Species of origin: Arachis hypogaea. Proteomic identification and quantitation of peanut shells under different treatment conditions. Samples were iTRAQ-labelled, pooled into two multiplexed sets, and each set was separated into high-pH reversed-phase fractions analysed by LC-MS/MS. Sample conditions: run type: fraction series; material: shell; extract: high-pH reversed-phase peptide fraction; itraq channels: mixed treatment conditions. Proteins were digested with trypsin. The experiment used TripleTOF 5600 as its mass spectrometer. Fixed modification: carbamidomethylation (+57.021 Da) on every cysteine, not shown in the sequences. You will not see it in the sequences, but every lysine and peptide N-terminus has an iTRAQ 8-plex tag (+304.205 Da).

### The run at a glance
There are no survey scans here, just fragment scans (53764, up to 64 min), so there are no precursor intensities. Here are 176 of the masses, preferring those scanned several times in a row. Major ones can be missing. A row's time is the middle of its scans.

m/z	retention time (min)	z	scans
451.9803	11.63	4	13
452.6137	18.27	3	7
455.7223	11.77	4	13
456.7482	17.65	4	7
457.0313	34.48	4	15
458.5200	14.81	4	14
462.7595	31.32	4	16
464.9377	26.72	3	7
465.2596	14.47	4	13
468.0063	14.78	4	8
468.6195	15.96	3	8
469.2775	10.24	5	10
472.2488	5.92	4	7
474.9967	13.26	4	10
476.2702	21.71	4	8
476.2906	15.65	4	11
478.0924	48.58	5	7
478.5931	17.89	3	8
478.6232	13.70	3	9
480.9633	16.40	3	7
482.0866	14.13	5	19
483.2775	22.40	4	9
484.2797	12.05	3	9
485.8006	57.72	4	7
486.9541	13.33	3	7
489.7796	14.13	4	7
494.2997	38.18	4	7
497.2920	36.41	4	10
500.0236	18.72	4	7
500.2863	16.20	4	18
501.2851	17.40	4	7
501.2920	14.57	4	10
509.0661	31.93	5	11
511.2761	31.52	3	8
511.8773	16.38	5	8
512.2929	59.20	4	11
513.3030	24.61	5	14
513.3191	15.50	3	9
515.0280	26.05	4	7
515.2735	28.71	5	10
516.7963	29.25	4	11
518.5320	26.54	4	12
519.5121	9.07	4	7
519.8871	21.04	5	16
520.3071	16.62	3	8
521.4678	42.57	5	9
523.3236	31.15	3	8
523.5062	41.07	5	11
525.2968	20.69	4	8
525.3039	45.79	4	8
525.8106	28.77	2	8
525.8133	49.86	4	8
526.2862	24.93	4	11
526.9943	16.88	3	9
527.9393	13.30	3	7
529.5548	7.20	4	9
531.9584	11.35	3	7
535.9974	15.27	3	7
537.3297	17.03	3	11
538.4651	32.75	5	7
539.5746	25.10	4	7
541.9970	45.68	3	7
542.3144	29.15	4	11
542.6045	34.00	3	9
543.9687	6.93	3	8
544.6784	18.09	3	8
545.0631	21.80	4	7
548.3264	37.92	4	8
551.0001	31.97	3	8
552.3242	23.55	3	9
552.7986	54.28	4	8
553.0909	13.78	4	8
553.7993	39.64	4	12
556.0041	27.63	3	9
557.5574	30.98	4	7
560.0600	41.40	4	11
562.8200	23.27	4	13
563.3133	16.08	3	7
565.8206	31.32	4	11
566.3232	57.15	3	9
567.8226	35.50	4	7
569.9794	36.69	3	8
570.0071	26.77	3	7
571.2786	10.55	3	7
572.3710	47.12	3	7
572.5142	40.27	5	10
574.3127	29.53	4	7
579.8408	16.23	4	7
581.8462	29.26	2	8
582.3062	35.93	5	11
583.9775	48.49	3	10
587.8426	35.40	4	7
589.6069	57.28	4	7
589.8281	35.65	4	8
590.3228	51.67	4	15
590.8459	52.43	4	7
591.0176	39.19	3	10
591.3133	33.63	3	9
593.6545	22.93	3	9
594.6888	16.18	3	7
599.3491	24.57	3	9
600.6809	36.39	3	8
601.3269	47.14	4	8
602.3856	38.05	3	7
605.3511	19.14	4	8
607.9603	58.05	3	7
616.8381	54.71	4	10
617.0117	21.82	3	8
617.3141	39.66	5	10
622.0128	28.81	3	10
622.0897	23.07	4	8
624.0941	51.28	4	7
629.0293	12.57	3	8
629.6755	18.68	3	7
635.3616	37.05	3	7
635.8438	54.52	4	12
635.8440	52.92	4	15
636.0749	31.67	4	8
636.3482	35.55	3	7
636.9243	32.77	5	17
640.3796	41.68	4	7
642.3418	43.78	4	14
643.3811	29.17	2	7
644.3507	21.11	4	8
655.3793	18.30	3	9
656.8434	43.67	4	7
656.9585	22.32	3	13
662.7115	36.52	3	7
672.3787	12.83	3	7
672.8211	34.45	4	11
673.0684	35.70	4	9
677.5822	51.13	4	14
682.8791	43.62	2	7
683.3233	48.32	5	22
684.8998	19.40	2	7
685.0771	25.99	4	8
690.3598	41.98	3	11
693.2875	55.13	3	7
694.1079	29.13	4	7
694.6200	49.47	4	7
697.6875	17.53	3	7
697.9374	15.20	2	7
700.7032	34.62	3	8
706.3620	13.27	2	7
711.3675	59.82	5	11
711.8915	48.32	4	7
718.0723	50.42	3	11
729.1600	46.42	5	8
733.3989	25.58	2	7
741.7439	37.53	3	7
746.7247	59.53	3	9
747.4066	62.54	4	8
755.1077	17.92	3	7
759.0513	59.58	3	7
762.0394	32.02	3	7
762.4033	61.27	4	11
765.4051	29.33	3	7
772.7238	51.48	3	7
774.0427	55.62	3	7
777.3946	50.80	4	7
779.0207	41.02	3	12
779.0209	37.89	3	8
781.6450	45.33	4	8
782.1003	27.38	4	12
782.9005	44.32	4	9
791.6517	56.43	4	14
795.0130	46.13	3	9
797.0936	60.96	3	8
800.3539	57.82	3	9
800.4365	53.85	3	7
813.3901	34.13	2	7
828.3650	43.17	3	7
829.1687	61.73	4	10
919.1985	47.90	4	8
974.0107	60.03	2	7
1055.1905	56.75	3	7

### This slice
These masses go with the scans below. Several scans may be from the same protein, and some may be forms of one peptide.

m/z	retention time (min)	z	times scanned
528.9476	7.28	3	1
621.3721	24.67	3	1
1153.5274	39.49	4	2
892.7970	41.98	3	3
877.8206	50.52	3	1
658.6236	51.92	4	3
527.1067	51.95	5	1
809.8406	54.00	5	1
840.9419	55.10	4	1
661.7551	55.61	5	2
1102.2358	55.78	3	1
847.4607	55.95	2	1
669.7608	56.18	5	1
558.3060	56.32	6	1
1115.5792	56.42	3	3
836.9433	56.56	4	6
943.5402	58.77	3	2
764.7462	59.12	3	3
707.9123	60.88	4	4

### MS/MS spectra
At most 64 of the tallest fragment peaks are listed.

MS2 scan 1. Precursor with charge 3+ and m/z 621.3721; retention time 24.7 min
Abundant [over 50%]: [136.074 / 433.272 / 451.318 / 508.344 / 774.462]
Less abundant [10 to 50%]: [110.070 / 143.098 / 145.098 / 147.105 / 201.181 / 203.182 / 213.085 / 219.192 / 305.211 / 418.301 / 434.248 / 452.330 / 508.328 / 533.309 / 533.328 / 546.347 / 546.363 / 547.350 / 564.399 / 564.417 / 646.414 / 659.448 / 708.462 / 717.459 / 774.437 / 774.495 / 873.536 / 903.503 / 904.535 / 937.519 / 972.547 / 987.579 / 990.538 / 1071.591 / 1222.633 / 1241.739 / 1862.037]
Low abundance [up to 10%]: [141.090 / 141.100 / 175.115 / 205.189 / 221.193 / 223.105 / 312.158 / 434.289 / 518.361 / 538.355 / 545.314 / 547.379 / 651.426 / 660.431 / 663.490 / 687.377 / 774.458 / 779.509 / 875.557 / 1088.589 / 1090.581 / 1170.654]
Possible peptides:
1) EVIAGVNPN(deam)VIK (prob. 0.85)
2) EVIAGVNPNVIK isolated at M+1 (prob. 0.05)
Protein: a variant or close relative of Lipoxygenase (Ahy_A09g045487, A0A445BMH5)
Fragment matches for the leading candidate: y1 (451.318), y2 (564.399), y5 (875.557), b1 (434.248), b2 (533.328), b3 (646.414), b4 (717.459), b5 (774.462), b6 (873.536), b7 (987.579), y1-17 (434.289), y2-17 (547.379), int(PN(deam)V) (312.158), whole tag (305.211)

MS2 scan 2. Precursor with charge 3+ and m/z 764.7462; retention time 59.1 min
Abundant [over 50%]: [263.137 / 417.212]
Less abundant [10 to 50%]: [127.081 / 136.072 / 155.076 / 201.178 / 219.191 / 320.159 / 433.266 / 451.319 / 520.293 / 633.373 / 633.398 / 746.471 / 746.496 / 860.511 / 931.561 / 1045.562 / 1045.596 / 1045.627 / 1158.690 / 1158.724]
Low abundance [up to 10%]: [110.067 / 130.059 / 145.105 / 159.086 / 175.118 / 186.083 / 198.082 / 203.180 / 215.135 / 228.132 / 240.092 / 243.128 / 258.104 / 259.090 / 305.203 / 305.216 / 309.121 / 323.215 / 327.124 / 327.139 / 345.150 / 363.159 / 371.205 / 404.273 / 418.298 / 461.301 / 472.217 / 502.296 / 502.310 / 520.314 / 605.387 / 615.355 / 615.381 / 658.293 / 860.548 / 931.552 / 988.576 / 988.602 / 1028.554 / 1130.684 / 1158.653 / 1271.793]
Possible peptides:
1) QSLINAGGIIEQSFLPGPF (prob. 0.99)
Protein: Lipoxygenase (Ahy_A09g045487, A0A445BMH5)
Fragment matches: y2 (263.137), y3 (320.159), y4 (417.212), b1 (433.266), b2 (520.293), b3 (633.398), b4 (746.471), b5 (860.511), b6 (931.552), b7 (988.576), b8 (1045.596), b9 (1158.690), b2-18 (502.296), b3-18 (615.381), b8-17 (1028.554), a3 (605.387), a9 (1130.684), int(IN) (228.132)

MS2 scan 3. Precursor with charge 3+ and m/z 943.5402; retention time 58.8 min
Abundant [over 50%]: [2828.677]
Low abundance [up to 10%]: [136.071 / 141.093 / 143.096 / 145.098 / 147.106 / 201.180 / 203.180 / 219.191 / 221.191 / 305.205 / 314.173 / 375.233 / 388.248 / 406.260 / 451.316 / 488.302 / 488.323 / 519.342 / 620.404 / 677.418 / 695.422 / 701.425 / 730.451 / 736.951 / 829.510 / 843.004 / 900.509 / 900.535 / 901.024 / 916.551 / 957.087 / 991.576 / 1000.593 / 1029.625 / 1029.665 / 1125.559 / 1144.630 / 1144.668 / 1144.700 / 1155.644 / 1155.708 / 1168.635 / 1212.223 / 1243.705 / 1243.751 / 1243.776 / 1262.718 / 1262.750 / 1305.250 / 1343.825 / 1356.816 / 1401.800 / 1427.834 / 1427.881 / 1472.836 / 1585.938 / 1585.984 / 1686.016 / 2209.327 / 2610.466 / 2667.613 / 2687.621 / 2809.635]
Possible peptides:
1) TITGKYEALVDISVIEILSR (prob. 0.99)
Protein: Lipoxygenase (Ahy_A09g045487, A0A445BMH5)
Fragment matches: y3 (375.233), y4 (488.323), y6 (730.451), y7 (829.510), y8 (916.551), y9 (1029.625), y10 (1144.668), y11 (1243.705), y12 (1356.816), y13 (1427.834), y18^2 (1155.644), y19^2 (1212.223), b1 (406.260), b2 (519.342), b4 (677.418), b7 (1401.800), b7^2 (701.425), b8 (1472.836), b9 (1585.938), b10^2 (843.004), b11^2 (900.509), b13^2 (1000.593), b13-18^2 (991.576), int(EAL) (314.173)

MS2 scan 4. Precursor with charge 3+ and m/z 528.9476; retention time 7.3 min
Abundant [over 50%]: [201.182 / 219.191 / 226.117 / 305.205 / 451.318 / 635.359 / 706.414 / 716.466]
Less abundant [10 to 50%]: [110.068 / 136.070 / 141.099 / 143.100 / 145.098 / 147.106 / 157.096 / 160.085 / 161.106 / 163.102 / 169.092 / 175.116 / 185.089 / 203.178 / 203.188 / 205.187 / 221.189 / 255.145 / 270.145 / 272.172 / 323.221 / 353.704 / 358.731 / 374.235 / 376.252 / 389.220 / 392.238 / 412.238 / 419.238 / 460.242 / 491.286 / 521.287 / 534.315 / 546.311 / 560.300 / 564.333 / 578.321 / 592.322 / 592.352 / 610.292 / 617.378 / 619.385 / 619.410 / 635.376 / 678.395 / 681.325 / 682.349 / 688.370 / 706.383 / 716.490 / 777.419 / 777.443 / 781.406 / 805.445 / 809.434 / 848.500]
Possible peptides:
1) SEAPSSSTYVPR (prob. 0.90)
Protein: Lipoxygenase (Ahy_A09g045487, A0A445BMH5)
Fragment matches: y1 (175.116), y2 (272.172), y5 (635.359), b1 (392.238), b2 (521.287), b3 (592.322), y2-17 (255.145), a3 (564.333)

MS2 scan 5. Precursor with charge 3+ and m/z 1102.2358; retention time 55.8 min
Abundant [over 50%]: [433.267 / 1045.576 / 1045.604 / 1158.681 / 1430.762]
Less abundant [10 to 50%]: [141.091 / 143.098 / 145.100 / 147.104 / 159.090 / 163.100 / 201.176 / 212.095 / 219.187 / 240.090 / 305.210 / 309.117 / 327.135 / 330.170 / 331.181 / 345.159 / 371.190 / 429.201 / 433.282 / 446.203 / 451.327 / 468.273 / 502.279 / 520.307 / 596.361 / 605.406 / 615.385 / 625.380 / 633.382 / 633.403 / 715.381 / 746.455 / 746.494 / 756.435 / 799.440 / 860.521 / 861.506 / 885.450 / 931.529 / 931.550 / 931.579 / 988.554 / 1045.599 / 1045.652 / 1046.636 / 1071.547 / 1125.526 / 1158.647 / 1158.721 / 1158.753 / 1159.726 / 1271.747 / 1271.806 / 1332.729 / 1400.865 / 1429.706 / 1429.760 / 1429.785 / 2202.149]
Possible peptides:
1) QSLINAGGIIEQSFLPGGFSVEMSSK (prob. 0.99)
Protein: a variant or close relative of Lipoxygenase (Ahy_A09g045487, A0A445BMH5)
Fragment matches: y3 (625.380), y4 (756.435), y5 (885.450), y7 (1071.547), y11 (1429.706), y11^2 (715.381), b1 (433.267), b2 (520.307), b3 (633.382), b5 (860.521), b6 (931.550), b7 (988.554), b8 (1045.599), b9 (1158.681), b10 (1271.747), b3-18 (615.385), int(IEQ) (371.190), int(PGGFS) (446.203), whole tag (305.210)

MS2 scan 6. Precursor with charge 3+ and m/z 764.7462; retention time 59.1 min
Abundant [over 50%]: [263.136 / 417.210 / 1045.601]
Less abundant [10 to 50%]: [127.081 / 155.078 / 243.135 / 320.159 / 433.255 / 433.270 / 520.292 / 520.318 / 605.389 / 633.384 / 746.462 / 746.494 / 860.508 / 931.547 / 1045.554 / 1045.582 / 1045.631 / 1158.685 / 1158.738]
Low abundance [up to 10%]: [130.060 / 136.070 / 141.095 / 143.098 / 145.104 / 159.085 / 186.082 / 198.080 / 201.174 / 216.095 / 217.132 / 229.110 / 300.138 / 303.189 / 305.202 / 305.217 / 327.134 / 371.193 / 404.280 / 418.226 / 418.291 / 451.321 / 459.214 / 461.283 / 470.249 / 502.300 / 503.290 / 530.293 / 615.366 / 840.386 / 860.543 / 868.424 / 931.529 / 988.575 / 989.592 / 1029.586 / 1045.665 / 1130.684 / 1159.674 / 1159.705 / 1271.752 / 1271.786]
The same precursor as scan 2 and at about the same time. The peaks in common include that scan's b5, b6, b7, b8, b9, y2, y3 and y4.
Possible peptides:
1) QSLINAGGIIEQSFLPGPF (prob. 0.99)
Protein: Lipoxygenase (Ahy_A09g045487, A0A445BMH5)
Fragment matches: y2 (263.136), y3 (320.159), y4 (417.210), y5 (530.293), b1 (433.270), b2 (520.292), b3 (633.384), b4 (746.462), b5 (860.508), b6 (931.547), b7 (988.575), b8 (1045.601), b9 (1158.685), b10 (1271.752), b3-18 (615.366), a3 (605.389), a9 (1130.684), int(QS) (216.095), int(IEQ) (371.193)

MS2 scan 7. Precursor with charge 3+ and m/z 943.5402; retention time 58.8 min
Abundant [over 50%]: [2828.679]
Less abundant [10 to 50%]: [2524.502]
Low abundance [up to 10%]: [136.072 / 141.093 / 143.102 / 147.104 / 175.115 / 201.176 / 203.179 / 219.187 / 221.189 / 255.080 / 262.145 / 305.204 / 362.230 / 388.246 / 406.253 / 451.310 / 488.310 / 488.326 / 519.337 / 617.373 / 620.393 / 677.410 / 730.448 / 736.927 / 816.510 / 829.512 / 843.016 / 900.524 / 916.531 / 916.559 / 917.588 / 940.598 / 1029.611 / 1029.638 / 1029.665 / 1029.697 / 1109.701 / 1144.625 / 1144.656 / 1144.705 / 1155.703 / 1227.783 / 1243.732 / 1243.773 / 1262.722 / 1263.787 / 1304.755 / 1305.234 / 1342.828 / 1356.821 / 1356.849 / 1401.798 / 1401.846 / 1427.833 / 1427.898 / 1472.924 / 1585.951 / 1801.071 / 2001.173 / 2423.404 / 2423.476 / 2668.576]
The same precursor as scan 3 and at about the same time. Shared peaks include scan 3's y6, y7, y8, y9, y10, y11, y12 and y13.
Possible peptides:
1) TITGKYEALVDISVIEILSR (prob. 0.99)
Protein: Lipoxygenase (Ahy_A09g045487, A0A445BMH5)
Fragment matches: y1 (175.115), y4 (488.326), y5 (617.373), y6 (730.448), y7 (829.512), y8 (916.559), y9 (1029.638), y10 (1144.656), y11 (1243.732), y12 (1356.821), y13 (1427.833), y19 (2423.404), b1 (406.253), b2 (519.337), b3 (620.393), b4 (677.410), b5 (1109.701), b7 (1401.798), b8^2 (736.927), b9 (1585.951), b10^2 (843.016), b11^2 (900.524)

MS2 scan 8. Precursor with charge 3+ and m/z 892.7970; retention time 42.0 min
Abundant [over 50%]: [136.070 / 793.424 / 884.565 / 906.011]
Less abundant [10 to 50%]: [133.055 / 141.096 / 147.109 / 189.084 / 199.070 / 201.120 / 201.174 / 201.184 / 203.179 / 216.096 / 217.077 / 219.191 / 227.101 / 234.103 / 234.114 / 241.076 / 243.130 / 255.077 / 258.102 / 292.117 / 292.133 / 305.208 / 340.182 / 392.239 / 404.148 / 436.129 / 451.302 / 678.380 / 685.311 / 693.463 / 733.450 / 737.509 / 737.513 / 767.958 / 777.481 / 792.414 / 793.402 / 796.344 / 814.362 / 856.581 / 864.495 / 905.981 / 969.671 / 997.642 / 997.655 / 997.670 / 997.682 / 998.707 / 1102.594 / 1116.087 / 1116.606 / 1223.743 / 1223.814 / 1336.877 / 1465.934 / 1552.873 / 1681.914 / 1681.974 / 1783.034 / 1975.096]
Possible peptides:
1) KFLPELESEEYQELVTN (prob. 0.99)
Protein: Lipoxygenase (Ahy_A09g045487, A0A445BMH5)
Fragment matches: b1 (737.513), b3 (997.670), b5 (1223.743), b7^2 (733.450), b9 (1681.974), b10^2 (906.011), b13^2 (1116.087), y2-18 (216.096), b8-18^2 (767.958), a2 (856.581), a3 (969.671)

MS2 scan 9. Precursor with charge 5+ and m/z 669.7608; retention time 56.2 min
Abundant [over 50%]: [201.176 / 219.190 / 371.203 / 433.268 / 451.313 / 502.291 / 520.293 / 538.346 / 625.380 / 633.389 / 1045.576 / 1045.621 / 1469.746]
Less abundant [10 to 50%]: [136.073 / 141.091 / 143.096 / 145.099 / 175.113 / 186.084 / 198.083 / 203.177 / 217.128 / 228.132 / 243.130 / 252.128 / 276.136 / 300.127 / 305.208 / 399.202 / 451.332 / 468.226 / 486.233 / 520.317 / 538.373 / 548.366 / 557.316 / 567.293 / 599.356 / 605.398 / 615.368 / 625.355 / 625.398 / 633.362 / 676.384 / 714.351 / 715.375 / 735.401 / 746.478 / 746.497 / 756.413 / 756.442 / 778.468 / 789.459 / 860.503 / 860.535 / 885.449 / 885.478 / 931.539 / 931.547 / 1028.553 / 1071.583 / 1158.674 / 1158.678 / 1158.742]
Compared with scan 2, this peptide measures about 1052.55 Da heavier. Shared peaks include that scan's b1, b2, b3, b4, b5, b6, b8 and b9. Moved by the same mass: scan 2's y4 to 1469.746 (y11 here).
Possible peptides:
1) QSLINAGGIIEQSFLPGPFSVEMSSK (prob. 0.99)
Protein: Lipoxygenase (Ahy_A09g045487, A0A445BMH5)
Fragment matches: y1 (451.313), y2 (538.346), y3 (625.380), y4 (756.413), y5 (885.478), y7 (1071.583), y11 (1469.746), b1 (433.268), b2 (520.293), b3 (633.389), b4 (746.478), b5 (860.503), b6 (931.547), b8 (1045.576), b9 (1158.678), b2-18 (502.291), b3-18 (615.368), b8-17 (1028.553), a3 (605.398), int(GGI) (228.132), int(NAGG) (300.127), int(PGPF) (399.202), int(PGPFS) (486.233)

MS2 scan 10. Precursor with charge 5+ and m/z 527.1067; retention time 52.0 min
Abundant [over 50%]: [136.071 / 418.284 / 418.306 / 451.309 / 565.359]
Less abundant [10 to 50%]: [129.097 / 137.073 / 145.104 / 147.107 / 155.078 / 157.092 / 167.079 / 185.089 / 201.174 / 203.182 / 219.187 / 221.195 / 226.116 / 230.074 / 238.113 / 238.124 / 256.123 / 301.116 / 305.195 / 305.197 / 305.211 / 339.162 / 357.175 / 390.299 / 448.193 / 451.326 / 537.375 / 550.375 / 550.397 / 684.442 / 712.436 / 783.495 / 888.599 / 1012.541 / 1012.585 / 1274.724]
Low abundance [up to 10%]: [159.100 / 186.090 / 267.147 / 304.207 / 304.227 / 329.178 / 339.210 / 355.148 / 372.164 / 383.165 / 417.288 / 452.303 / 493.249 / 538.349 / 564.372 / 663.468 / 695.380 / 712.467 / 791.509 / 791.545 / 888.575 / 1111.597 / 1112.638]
Possible peptides:
1) IFFANDVYLPSATPGALVK (prob. 0.99)
Protein: Lipoxygenase (Ahy_A09g045487, A0A445BMH5)
Fragment matches: y1 (451.326), y2 (550.397), y3 (663.468), y5 (791.545), y6 (888.575), b2 (565.359), b3 (712.436), b6 (1012.541), b7 (1111.597), a1 (390.299), a2 (537.375), a3 (684.442), int(AND) (301.116), int(PSAT) (357.175), whole tag (305.211)

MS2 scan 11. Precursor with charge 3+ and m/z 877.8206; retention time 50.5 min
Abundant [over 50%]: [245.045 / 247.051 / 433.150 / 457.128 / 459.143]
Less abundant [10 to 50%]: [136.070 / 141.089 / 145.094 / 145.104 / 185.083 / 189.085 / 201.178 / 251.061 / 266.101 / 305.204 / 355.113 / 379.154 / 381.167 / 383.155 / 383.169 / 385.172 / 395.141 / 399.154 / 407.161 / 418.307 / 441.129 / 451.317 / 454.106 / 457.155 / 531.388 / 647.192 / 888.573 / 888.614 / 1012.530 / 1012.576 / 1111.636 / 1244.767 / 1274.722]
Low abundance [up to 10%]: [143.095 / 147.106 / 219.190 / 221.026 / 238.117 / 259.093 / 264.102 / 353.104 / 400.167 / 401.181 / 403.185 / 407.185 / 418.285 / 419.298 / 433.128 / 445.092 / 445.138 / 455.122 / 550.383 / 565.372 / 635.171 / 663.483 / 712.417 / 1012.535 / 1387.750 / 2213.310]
The same neutral mass as scan 10, in a different charge state. Recurring here: scan 10's b2, b6, y1, y2, y3 and y6.
Possible peptides:
1) IFFANDVYLPSATPGALVK (prob. 0.90)
Protein: Lipoxygenase (Ahy_A09g045487, A0A445BMH5)
Fragment matches: y1 (451.317), y2 (550.383), y3 (663.483), y6 (888.573), y10 (1244.767), b2 (565.372), b6 (1012.535), b9 (1387.750)

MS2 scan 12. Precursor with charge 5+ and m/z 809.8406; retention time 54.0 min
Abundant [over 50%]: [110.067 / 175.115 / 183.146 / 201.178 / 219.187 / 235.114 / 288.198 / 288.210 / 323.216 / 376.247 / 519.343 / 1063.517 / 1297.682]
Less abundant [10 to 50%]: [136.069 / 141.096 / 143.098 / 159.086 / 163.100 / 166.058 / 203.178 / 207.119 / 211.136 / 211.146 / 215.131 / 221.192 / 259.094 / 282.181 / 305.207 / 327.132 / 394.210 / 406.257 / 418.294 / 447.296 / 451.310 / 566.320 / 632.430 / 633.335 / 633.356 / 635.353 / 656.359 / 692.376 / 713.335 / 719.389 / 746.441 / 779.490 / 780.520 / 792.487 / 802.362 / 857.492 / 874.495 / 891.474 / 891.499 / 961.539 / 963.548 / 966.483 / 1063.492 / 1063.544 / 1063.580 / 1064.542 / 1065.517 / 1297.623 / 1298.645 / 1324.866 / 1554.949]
Possible peptides:
1) TILFLKNDGTLTPLAIELSVPHPGGDTFGAVSR (prob. 0.90)
Protein: Lipoxygenase (Ahy_A09g045487, A0A445BMH5)
Fragment matches: y10 (966.483), y11 (1063.517), y13 (1297.623), b1 (406.257), b2 (519.343), b3 (632.430), b4 (779.490), b6 (1324.866), y7-18 (719.389)

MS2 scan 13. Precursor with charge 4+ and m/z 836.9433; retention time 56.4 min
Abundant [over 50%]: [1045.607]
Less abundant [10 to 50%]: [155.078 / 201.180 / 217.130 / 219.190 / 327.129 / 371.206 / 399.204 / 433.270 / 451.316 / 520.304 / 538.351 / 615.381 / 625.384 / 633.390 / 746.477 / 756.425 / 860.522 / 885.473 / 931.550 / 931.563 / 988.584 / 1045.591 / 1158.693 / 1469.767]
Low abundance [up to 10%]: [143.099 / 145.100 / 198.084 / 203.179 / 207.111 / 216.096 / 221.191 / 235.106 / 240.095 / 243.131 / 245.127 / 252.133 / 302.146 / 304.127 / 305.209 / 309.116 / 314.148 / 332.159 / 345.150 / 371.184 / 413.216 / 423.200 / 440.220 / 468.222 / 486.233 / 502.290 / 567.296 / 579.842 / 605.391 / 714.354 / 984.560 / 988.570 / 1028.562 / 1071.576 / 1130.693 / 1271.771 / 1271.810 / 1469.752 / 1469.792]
Same neutral mass as scan 9, in a different charge state and at about the same time. Recurring here: scan 9's b9, y1, y2, y3, y4, y5, y7 and y11.
Possible peptides:
1) QSLINAGGIIEQSFLPGPFSVEMSSK (prob. 0.99)
Protein: Lipoxygenase (Ahy_A09g045487, A0A445BMH5)
Fragment matches: y1 (451.316), y2 (538.351), y3 (625.384), y4 (756.425), y5 (885.473), y7 (1071.576), y11 (1469.767), b1 (433.270), b2 (520.304), b3 (633.390), b4 (746.477), b5 (860.522), b6 (931.550), b7 (988.570), b8 (1045.591), b9 (1158.693), b10 (1271.771), b2-18 (502.290), b3-18 (615.381), b8-17 (1028.562), a3 (605.391), a9 (1130.693), int(PGP) (252.133), int(PFS-18) (314.148), int(PFS) (332.159), int(PGPF) (399.204), int(PGPFS) (486.233)

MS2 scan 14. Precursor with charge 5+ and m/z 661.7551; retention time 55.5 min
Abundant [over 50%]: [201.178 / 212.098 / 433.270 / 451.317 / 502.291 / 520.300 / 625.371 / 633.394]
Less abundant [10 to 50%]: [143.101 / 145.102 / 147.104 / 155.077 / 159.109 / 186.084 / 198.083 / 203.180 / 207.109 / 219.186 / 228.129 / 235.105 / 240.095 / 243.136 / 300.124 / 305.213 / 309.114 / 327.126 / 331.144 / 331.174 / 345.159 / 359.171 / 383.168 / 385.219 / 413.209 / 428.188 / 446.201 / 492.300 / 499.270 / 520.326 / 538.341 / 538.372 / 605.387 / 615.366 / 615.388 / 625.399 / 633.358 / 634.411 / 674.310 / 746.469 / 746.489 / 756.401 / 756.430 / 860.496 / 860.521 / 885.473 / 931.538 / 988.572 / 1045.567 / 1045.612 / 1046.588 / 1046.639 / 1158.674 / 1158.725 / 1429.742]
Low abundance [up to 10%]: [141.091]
The same neutral mass as scan 5, in a different charge state and at about the same time. Recurring here: scan 5's b3, b5, b6, b7, b8, b9, y3 and y4.
Possible peptides:
1) QSLINAGGIIEQSFLPGGFSVEMSSK (prob. 0.99)
Protein: a variant or close relative of Lipoxygenase (Ahy_A09g045487, A0A445BMH5)
Fragment matches: y1 (451.317), y2 (538.341), y3 (625.371), y4 (756.430), y5 (885.473), y11 (1429.742), b1 (433.270), b2 (520.300), b3 (633.394), b4 (746.469), b5 (860.521), b6 (931.538), b7 (988.572), b8 (1045.612), b9 (1158.674), b2-18 (502.291), b3-18 (615.366), a2 (492.300), a3 (605.387), int(SF) (235.105), int(IE) (243.136), int(PGGF) (359.171), int(PGGFS) (446.201), whole tag (305.213)

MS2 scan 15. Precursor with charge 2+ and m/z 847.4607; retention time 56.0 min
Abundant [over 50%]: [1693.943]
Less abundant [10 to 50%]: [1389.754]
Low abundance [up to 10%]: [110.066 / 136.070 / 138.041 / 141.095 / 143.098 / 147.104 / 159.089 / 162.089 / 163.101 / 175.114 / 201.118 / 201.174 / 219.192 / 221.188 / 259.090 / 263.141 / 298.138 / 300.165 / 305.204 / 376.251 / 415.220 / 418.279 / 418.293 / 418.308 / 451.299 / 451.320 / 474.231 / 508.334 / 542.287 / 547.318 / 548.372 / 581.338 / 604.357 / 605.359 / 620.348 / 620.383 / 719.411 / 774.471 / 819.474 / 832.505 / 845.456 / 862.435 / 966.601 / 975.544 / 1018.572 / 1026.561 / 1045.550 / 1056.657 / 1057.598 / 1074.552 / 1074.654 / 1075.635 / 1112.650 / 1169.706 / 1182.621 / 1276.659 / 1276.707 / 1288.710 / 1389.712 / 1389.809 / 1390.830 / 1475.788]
Possible peptides:
1) ISDVLWEAISTR (prob. 0.90)
Protein: Peroxisomal adenine nucleotide carrier (Ahy_B09g100083, A0A444XWS1)
Fragment matches: y5 (547.318), y7 (862.435), y8 (975.544), y11 (1276.659), b1 (418.293), b3 (620.348), b4 (719.411), b5 (832.505), b6 (1018.572), W immonium (159.089)

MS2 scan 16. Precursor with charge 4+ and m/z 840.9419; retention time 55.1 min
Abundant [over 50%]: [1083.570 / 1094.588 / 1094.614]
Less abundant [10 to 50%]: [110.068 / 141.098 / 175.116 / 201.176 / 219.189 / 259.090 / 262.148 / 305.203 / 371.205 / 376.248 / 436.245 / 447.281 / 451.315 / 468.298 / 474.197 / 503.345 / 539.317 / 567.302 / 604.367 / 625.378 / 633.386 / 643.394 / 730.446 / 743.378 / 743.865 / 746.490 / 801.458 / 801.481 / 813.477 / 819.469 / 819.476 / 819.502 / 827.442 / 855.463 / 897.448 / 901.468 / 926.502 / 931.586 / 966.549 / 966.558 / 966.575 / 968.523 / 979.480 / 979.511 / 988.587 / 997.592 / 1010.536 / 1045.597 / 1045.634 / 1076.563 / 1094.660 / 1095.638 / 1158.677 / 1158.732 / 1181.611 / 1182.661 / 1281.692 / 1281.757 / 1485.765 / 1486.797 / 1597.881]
Against scan 9, the neutral mass is about 15.97 Da heavier. Recurring here: scan 9's b3, b8, b9, y1 and y3. Shifted by that mass: scan 9's y5 to 901.468.
Possible peptides:
1) QSLINAGGIIEQSFLPGPFSVEM(ox)SSK (prob. 0.90)
Protein: Lipoxygenase (Ahy_A09g045487, A0A445BMH5)
Fragment matches: y1 (451.315), y3 (625.378), y5 (901.468), y11 (1485.765), y11^2 (743.378), b3 (633.386), b7 (988.587), b8 (1045.597), b9 (1158.677), b13-18 (1597.881)

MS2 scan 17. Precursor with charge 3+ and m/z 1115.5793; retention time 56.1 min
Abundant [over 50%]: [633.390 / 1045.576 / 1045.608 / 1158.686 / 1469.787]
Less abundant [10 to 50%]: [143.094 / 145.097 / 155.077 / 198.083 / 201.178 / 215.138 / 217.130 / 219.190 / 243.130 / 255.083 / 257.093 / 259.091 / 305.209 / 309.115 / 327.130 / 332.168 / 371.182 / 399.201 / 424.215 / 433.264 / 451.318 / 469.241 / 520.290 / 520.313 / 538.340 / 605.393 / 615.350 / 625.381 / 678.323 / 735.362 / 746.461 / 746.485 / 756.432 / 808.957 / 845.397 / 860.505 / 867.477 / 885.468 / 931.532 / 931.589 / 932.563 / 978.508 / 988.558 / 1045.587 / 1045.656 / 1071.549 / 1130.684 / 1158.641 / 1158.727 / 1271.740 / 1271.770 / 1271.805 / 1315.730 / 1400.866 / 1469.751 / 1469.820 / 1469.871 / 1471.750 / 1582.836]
The same neutral mass as scan 13, in a different charge state and at about the same time. The peaks in common include scan 13's b9, b10, y1, y2, y3, y4, y5 and y11.
Possible peptides:
1) QSLINAGGIIEQSFLPGPFSVEMSSK (prob. 0.99)
Protein: Lipoxygenase (Ahy_A09g045487, A0A445BMH5)
Fragment matches: y1 (451.318), y2 (538.340), y3 (625.381), y4 (756.432), y5 (885.468), y7 (1071.549), y11 (1469.751), y12 (1582.836), b1 (433.264), b2 (520.313), b3 (633.390), b4 (746.461), b5 (860.505), b6 (931.532), b7 (988.558), b8 (1045.587), b9 (1158.686), b10 (1271.770), a3 (605.393), a9 (1130.684), int(PGPF) (399.201), whole tag (305.209)

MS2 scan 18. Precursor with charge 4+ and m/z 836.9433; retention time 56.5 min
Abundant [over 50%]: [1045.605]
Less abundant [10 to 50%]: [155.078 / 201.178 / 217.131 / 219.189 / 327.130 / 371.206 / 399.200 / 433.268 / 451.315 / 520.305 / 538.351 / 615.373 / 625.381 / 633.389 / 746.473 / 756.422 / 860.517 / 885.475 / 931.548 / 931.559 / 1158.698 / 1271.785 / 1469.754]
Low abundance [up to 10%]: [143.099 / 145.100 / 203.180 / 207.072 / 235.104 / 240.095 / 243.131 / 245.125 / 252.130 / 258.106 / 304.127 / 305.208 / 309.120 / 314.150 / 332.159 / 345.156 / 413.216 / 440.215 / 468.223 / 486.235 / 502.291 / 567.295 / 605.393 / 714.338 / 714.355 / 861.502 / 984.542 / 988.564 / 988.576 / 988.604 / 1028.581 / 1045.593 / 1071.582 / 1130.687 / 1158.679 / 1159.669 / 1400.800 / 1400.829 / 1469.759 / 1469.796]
Same precursor as scan 13 and at about the same time. Shared peaks include that scan's b10, y1, y2, y3, y4, y5, y7 and y11.
Possible peptides:
1) QSLINAGGIIEQSFLPGPFSVEMSSK (prob. 0.99)
Protein: Lipoxygenase (Ahy_A09g045487, A0A445BMH5)
Fragment matches: y1 (451.315), y2 (538.351), y3 (625.381), y4 (756.422), y5 (885.475), y6 (984.542), y7 (1071.582), y11 (1469.759), b1 (433.268), b2 (520.305), b3 (633.389), b4 (746.473), b5 (860.517), b6 (931.548), b7 (988.576), b8 (1045.593), b9 (1158.679), b10 (1271.785), b11 (1400.800), b2-18 (502.291), b3-18 (615.373), b8-17 (1028.581), a3 (605.393), a9 (1130.687), int(EQ) (258.106), int(PFS-18) (314.150), int(PFS) (332.159), int(PGPF) (399.200), int(PGPFS) (486.235)

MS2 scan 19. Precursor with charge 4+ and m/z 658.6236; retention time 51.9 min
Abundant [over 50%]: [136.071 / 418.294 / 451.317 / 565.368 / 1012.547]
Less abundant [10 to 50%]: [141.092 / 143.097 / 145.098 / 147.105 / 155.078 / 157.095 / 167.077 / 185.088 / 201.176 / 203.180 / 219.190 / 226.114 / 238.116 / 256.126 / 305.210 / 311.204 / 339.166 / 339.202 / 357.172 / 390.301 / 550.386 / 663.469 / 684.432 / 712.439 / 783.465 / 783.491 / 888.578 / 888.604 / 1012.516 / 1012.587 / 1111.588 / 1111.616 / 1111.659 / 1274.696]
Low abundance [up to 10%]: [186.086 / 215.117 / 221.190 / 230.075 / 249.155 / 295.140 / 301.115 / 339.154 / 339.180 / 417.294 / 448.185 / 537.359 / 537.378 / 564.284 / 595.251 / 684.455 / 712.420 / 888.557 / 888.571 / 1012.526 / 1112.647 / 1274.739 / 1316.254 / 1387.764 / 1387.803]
Same neutral mass as scan 11, in a different charge state. Shared peaks include that scan's b2, b6, b9, y1, y2, y3 and y6.
Possible peptides:
1) IFFANDVYLPSATPGALVK (prob. 0.99)
Protein: Lipoxygenase (Ahy_A09g045487, A0A445BMH5)
Fragment matches: y1 (451.317), y2 (550.386), y3 (663.469), y6 (888.578), b1 (418.294), b2 (565.368), b3 (712.439), b4 (783.465), b6 (1012.547), b7 (1111.616), b8 (1274.696), b9 (1387.764), a1 (390.301), a2 (537.378), a3 (684.432), precursor^2 (1316.254), int(AND) (301.115), int(PGAL) (339.202), int(FAND) (448.185)

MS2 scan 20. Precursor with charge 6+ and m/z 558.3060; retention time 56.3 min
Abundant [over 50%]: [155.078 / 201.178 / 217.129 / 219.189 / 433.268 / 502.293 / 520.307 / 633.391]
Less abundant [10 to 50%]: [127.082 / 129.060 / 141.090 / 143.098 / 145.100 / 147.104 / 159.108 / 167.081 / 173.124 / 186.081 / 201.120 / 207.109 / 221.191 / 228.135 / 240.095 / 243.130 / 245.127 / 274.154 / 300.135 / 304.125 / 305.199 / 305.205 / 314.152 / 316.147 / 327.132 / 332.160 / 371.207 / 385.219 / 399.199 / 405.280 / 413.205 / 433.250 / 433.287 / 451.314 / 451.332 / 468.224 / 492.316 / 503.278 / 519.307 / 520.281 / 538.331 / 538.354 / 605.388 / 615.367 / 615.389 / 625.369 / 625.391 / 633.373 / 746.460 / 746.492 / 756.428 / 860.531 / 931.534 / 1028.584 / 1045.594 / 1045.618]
Same neutral mass as scan 9, in a different charge state and at about the same time. Shared peaks include that scan's b3, b4, b6, b8, y1, y2, y3 and y4.
Possible peptides:
1) QSLINAGGIIEQSFLPGPFSVEMSSK (prob. 0.90)
Protein: Lipoxygenase (Ahy_A09g045487, A0A445BMH5)
Fragment matches: y1 (451.314), y2 (538.354), y3 (625.391), y4 (756.428), b1 (433.268), b2 (520.307), b3 (633.391), b4 (746.460), b5 (860.531), b6 (931.534), b8 (1045.594), b2-18 (502.293), b2-17 (503.278), b3-18 (615.367), b8-17 (1028.584), a1 (405.280), a2 (492.316), a3 (605.388), int(GGI) (228.135), int(PFS-18) (314.152), int(PFS) (332.160)

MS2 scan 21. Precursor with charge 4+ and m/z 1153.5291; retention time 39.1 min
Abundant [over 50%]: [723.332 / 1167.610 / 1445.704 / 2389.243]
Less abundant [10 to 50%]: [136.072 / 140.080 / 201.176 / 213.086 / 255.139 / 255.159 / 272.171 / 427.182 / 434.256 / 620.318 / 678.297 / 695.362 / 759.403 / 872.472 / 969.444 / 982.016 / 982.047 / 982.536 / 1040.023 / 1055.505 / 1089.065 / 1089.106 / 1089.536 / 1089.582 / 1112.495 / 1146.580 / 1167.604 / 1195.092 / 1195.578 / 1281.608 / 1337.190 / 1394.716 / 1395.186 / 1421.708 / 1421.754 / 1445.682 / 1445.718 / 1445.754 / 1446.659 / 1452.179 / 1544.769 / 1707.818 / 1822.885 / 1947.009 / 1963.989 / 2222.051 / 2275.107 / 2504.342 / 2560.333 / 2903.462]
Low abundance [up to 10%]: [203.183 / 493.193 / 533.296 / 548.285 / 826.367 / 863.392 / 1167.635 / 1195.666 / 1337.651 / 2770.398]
Possible peptides:
1) EADRIYDYDVYN(deam)DLGN(deam)PDVDNSLARPVLGGSSEYPYPR (prob. 0.45)
2) EADRIYDYDVYN(deam)DLGNPDVDNSLARPVLGGSSEYPYPR isolated at M+1 (prob. 0.30)
3) EADRIYDYDVYN(deam)DLGNPDVDN(deam)SLARPVLGGSSEYPYPR (prob. 0.10)
Protein: Lipoxygenase (Ahy_A09g045487, A0A445BMH5)
Fragment matches for the leading candidate: y2 (272.171), y5 (695.362), y10 (1112.495), y13 (1421.708), y18^2 (982.016), y20^2 (1089.065), y21^2 (1146.580), y22^2 (1195.092), y25^2 (1337.651), y26^2 (1395.186), b1 (434.256), b3 (620.318), b7 (1167.604), b9 (1445.682), b9^2 (723.332), b10 (1544.769), b11 (1707.818), b13^2 (969.444), y21-17 (2275.107), b4-17 (759.403), b5-17 (872.472), int(N(deam)PDV) (427.182), int(DYDV) (493.193), int(DRIY) (548.285)

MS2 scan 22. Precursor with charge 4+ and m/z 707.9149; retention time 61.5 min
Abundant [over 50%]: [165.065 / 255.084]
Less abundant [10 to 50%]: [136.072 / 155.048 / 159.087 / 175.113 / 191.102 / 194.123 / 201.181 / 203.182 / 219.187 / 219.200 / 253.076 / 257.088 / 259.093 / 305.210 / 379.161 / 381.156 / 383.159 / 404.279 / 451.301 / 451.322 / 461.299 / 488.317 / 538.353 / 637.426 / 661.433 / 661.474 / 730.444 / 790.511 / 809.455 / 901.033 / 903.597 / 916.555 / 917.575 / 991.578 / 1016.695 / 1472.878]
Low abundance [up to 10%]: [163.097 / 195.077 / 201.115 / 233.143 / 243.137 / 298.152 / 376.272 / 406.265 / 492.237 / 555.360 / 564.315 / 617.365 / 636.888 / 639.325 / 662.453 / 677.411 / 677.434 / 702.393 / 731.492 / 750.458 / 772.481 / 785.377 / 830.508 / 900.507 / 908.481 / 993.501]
Same neutral mass as scan 3, at another charge, but 3 min later. Recurring here: scan 3's b1, b4, b11^2, y4, y6 and y8.
Possible peptides:
1) TITGKYEALVDISVIEILSR (prob. 0.99)
Protein: Lipoxygenase (Ahy_A09g045487, A0A445BMH5)
Fragment matches: y4 (488.317), y5 (617.365), y6 (730.444), y8 (916.555), b1 (406.265), b4 (677.411), b5^2 (555.360), b6^2 (636.888), b8 (1472.878), b11^2 (900.507), y10-17^2 (564.315), b13-18^2 (991.578), whole tag (305.210)

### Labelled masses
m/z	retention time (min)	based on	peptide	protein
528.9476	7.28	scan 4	SEAPSSSTYVPR	Lipoxygenase (A0A445BMH5)
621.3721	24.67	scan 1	EVIAGVNPN(deam)VIK	a variant or close relative of Lipoxygenase (A0A445BMH5)
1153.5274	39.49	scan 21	EADRIYDYDVYN(deam)DLGN(deam)PDVDNSLARPVLGGSSEYPYPR (modification uncertain)	Lipoxygenase (A0A445BMH5)
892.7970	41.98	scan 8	KFLPELESEEYQELVTN	Lipoxygenase (A0A445BMH5)
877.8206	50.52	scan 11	IFFANDVYLPSATPGALVK	Lipoxygenase (A0A445BMH5)
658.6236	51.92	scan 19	IFFANDVYLPSATPGALVK	Lipoxygenase (A0A445BMH5)
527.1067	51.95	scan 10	IFFANDVYLPSATPGALVK	Lipoxygenase (A0A445BMH5)
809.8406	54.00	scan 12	TILFLKNDGTLTPLAIELSVPHPGGDTFGAVSR	Lipoxygenase (A0A445BMH5)
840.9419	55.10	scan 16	QSLINAGGIIEQSFLPGPFSVEM(ox)SSK	Lipoxygenase (A0A445BMH5)
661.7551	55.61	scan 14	QSLINAGGIIEQSFLPGGFSVEMSSK	a variant or close relative of Lipoxygenase (A0A445BMH5)
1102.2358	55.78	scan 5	QSLINAGGIIEQSFLPGGFSVEMSSK	a variant or close relative of Lipoxygenase (A0A445BMH5)
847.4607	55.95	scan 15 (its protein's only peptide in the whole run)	ISDVLWEAISTR	Peroxisomal adenine nucleotide carrier (A0A444XWS1) (rests on one peptide)
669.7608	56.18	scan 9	QSLINAGGIIEQSFLPGPFSVEMSSK	Lipoxygenase (A0A445BMH5)
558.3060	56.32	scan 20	QSLINAGGIIEQSFLPGPFSVEMSSK	Lipoxygenase (A0A445BMH5)
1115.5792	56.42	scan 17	QSLINAGGIIEQSFLPGPFSVEMSSK	Lipoxygenase (A0A445BMH5)
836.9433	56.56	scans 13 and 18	QSLINAGGIIEQSFLPGPFSVEMSSK	Lipoxygenase (A0A445BMH5)
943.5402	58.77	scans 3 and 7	TITGKYEALVDISVIEILSR	Lipoxygenase (A0A445BMH5)
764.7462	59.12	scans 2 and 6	QSLINAGGIIEQSFLPGPF	Lipoxygenase (A0A445BMH5)
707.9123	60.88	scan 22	TITGKYEALVDISVIEILSR	Lipoxygenase (A0A445BMH5)

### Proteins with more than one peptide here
- Scans 1, 2, 3, 4, 5, 6, 7, 8, 9, 10, 11, 12, 13, 14, 16, 17, 18, 19, 20, 21 and 22: 10 peptides of Lipoxygenase (Ahy_A09g045487, A0A445BMH5) or of its close relatives.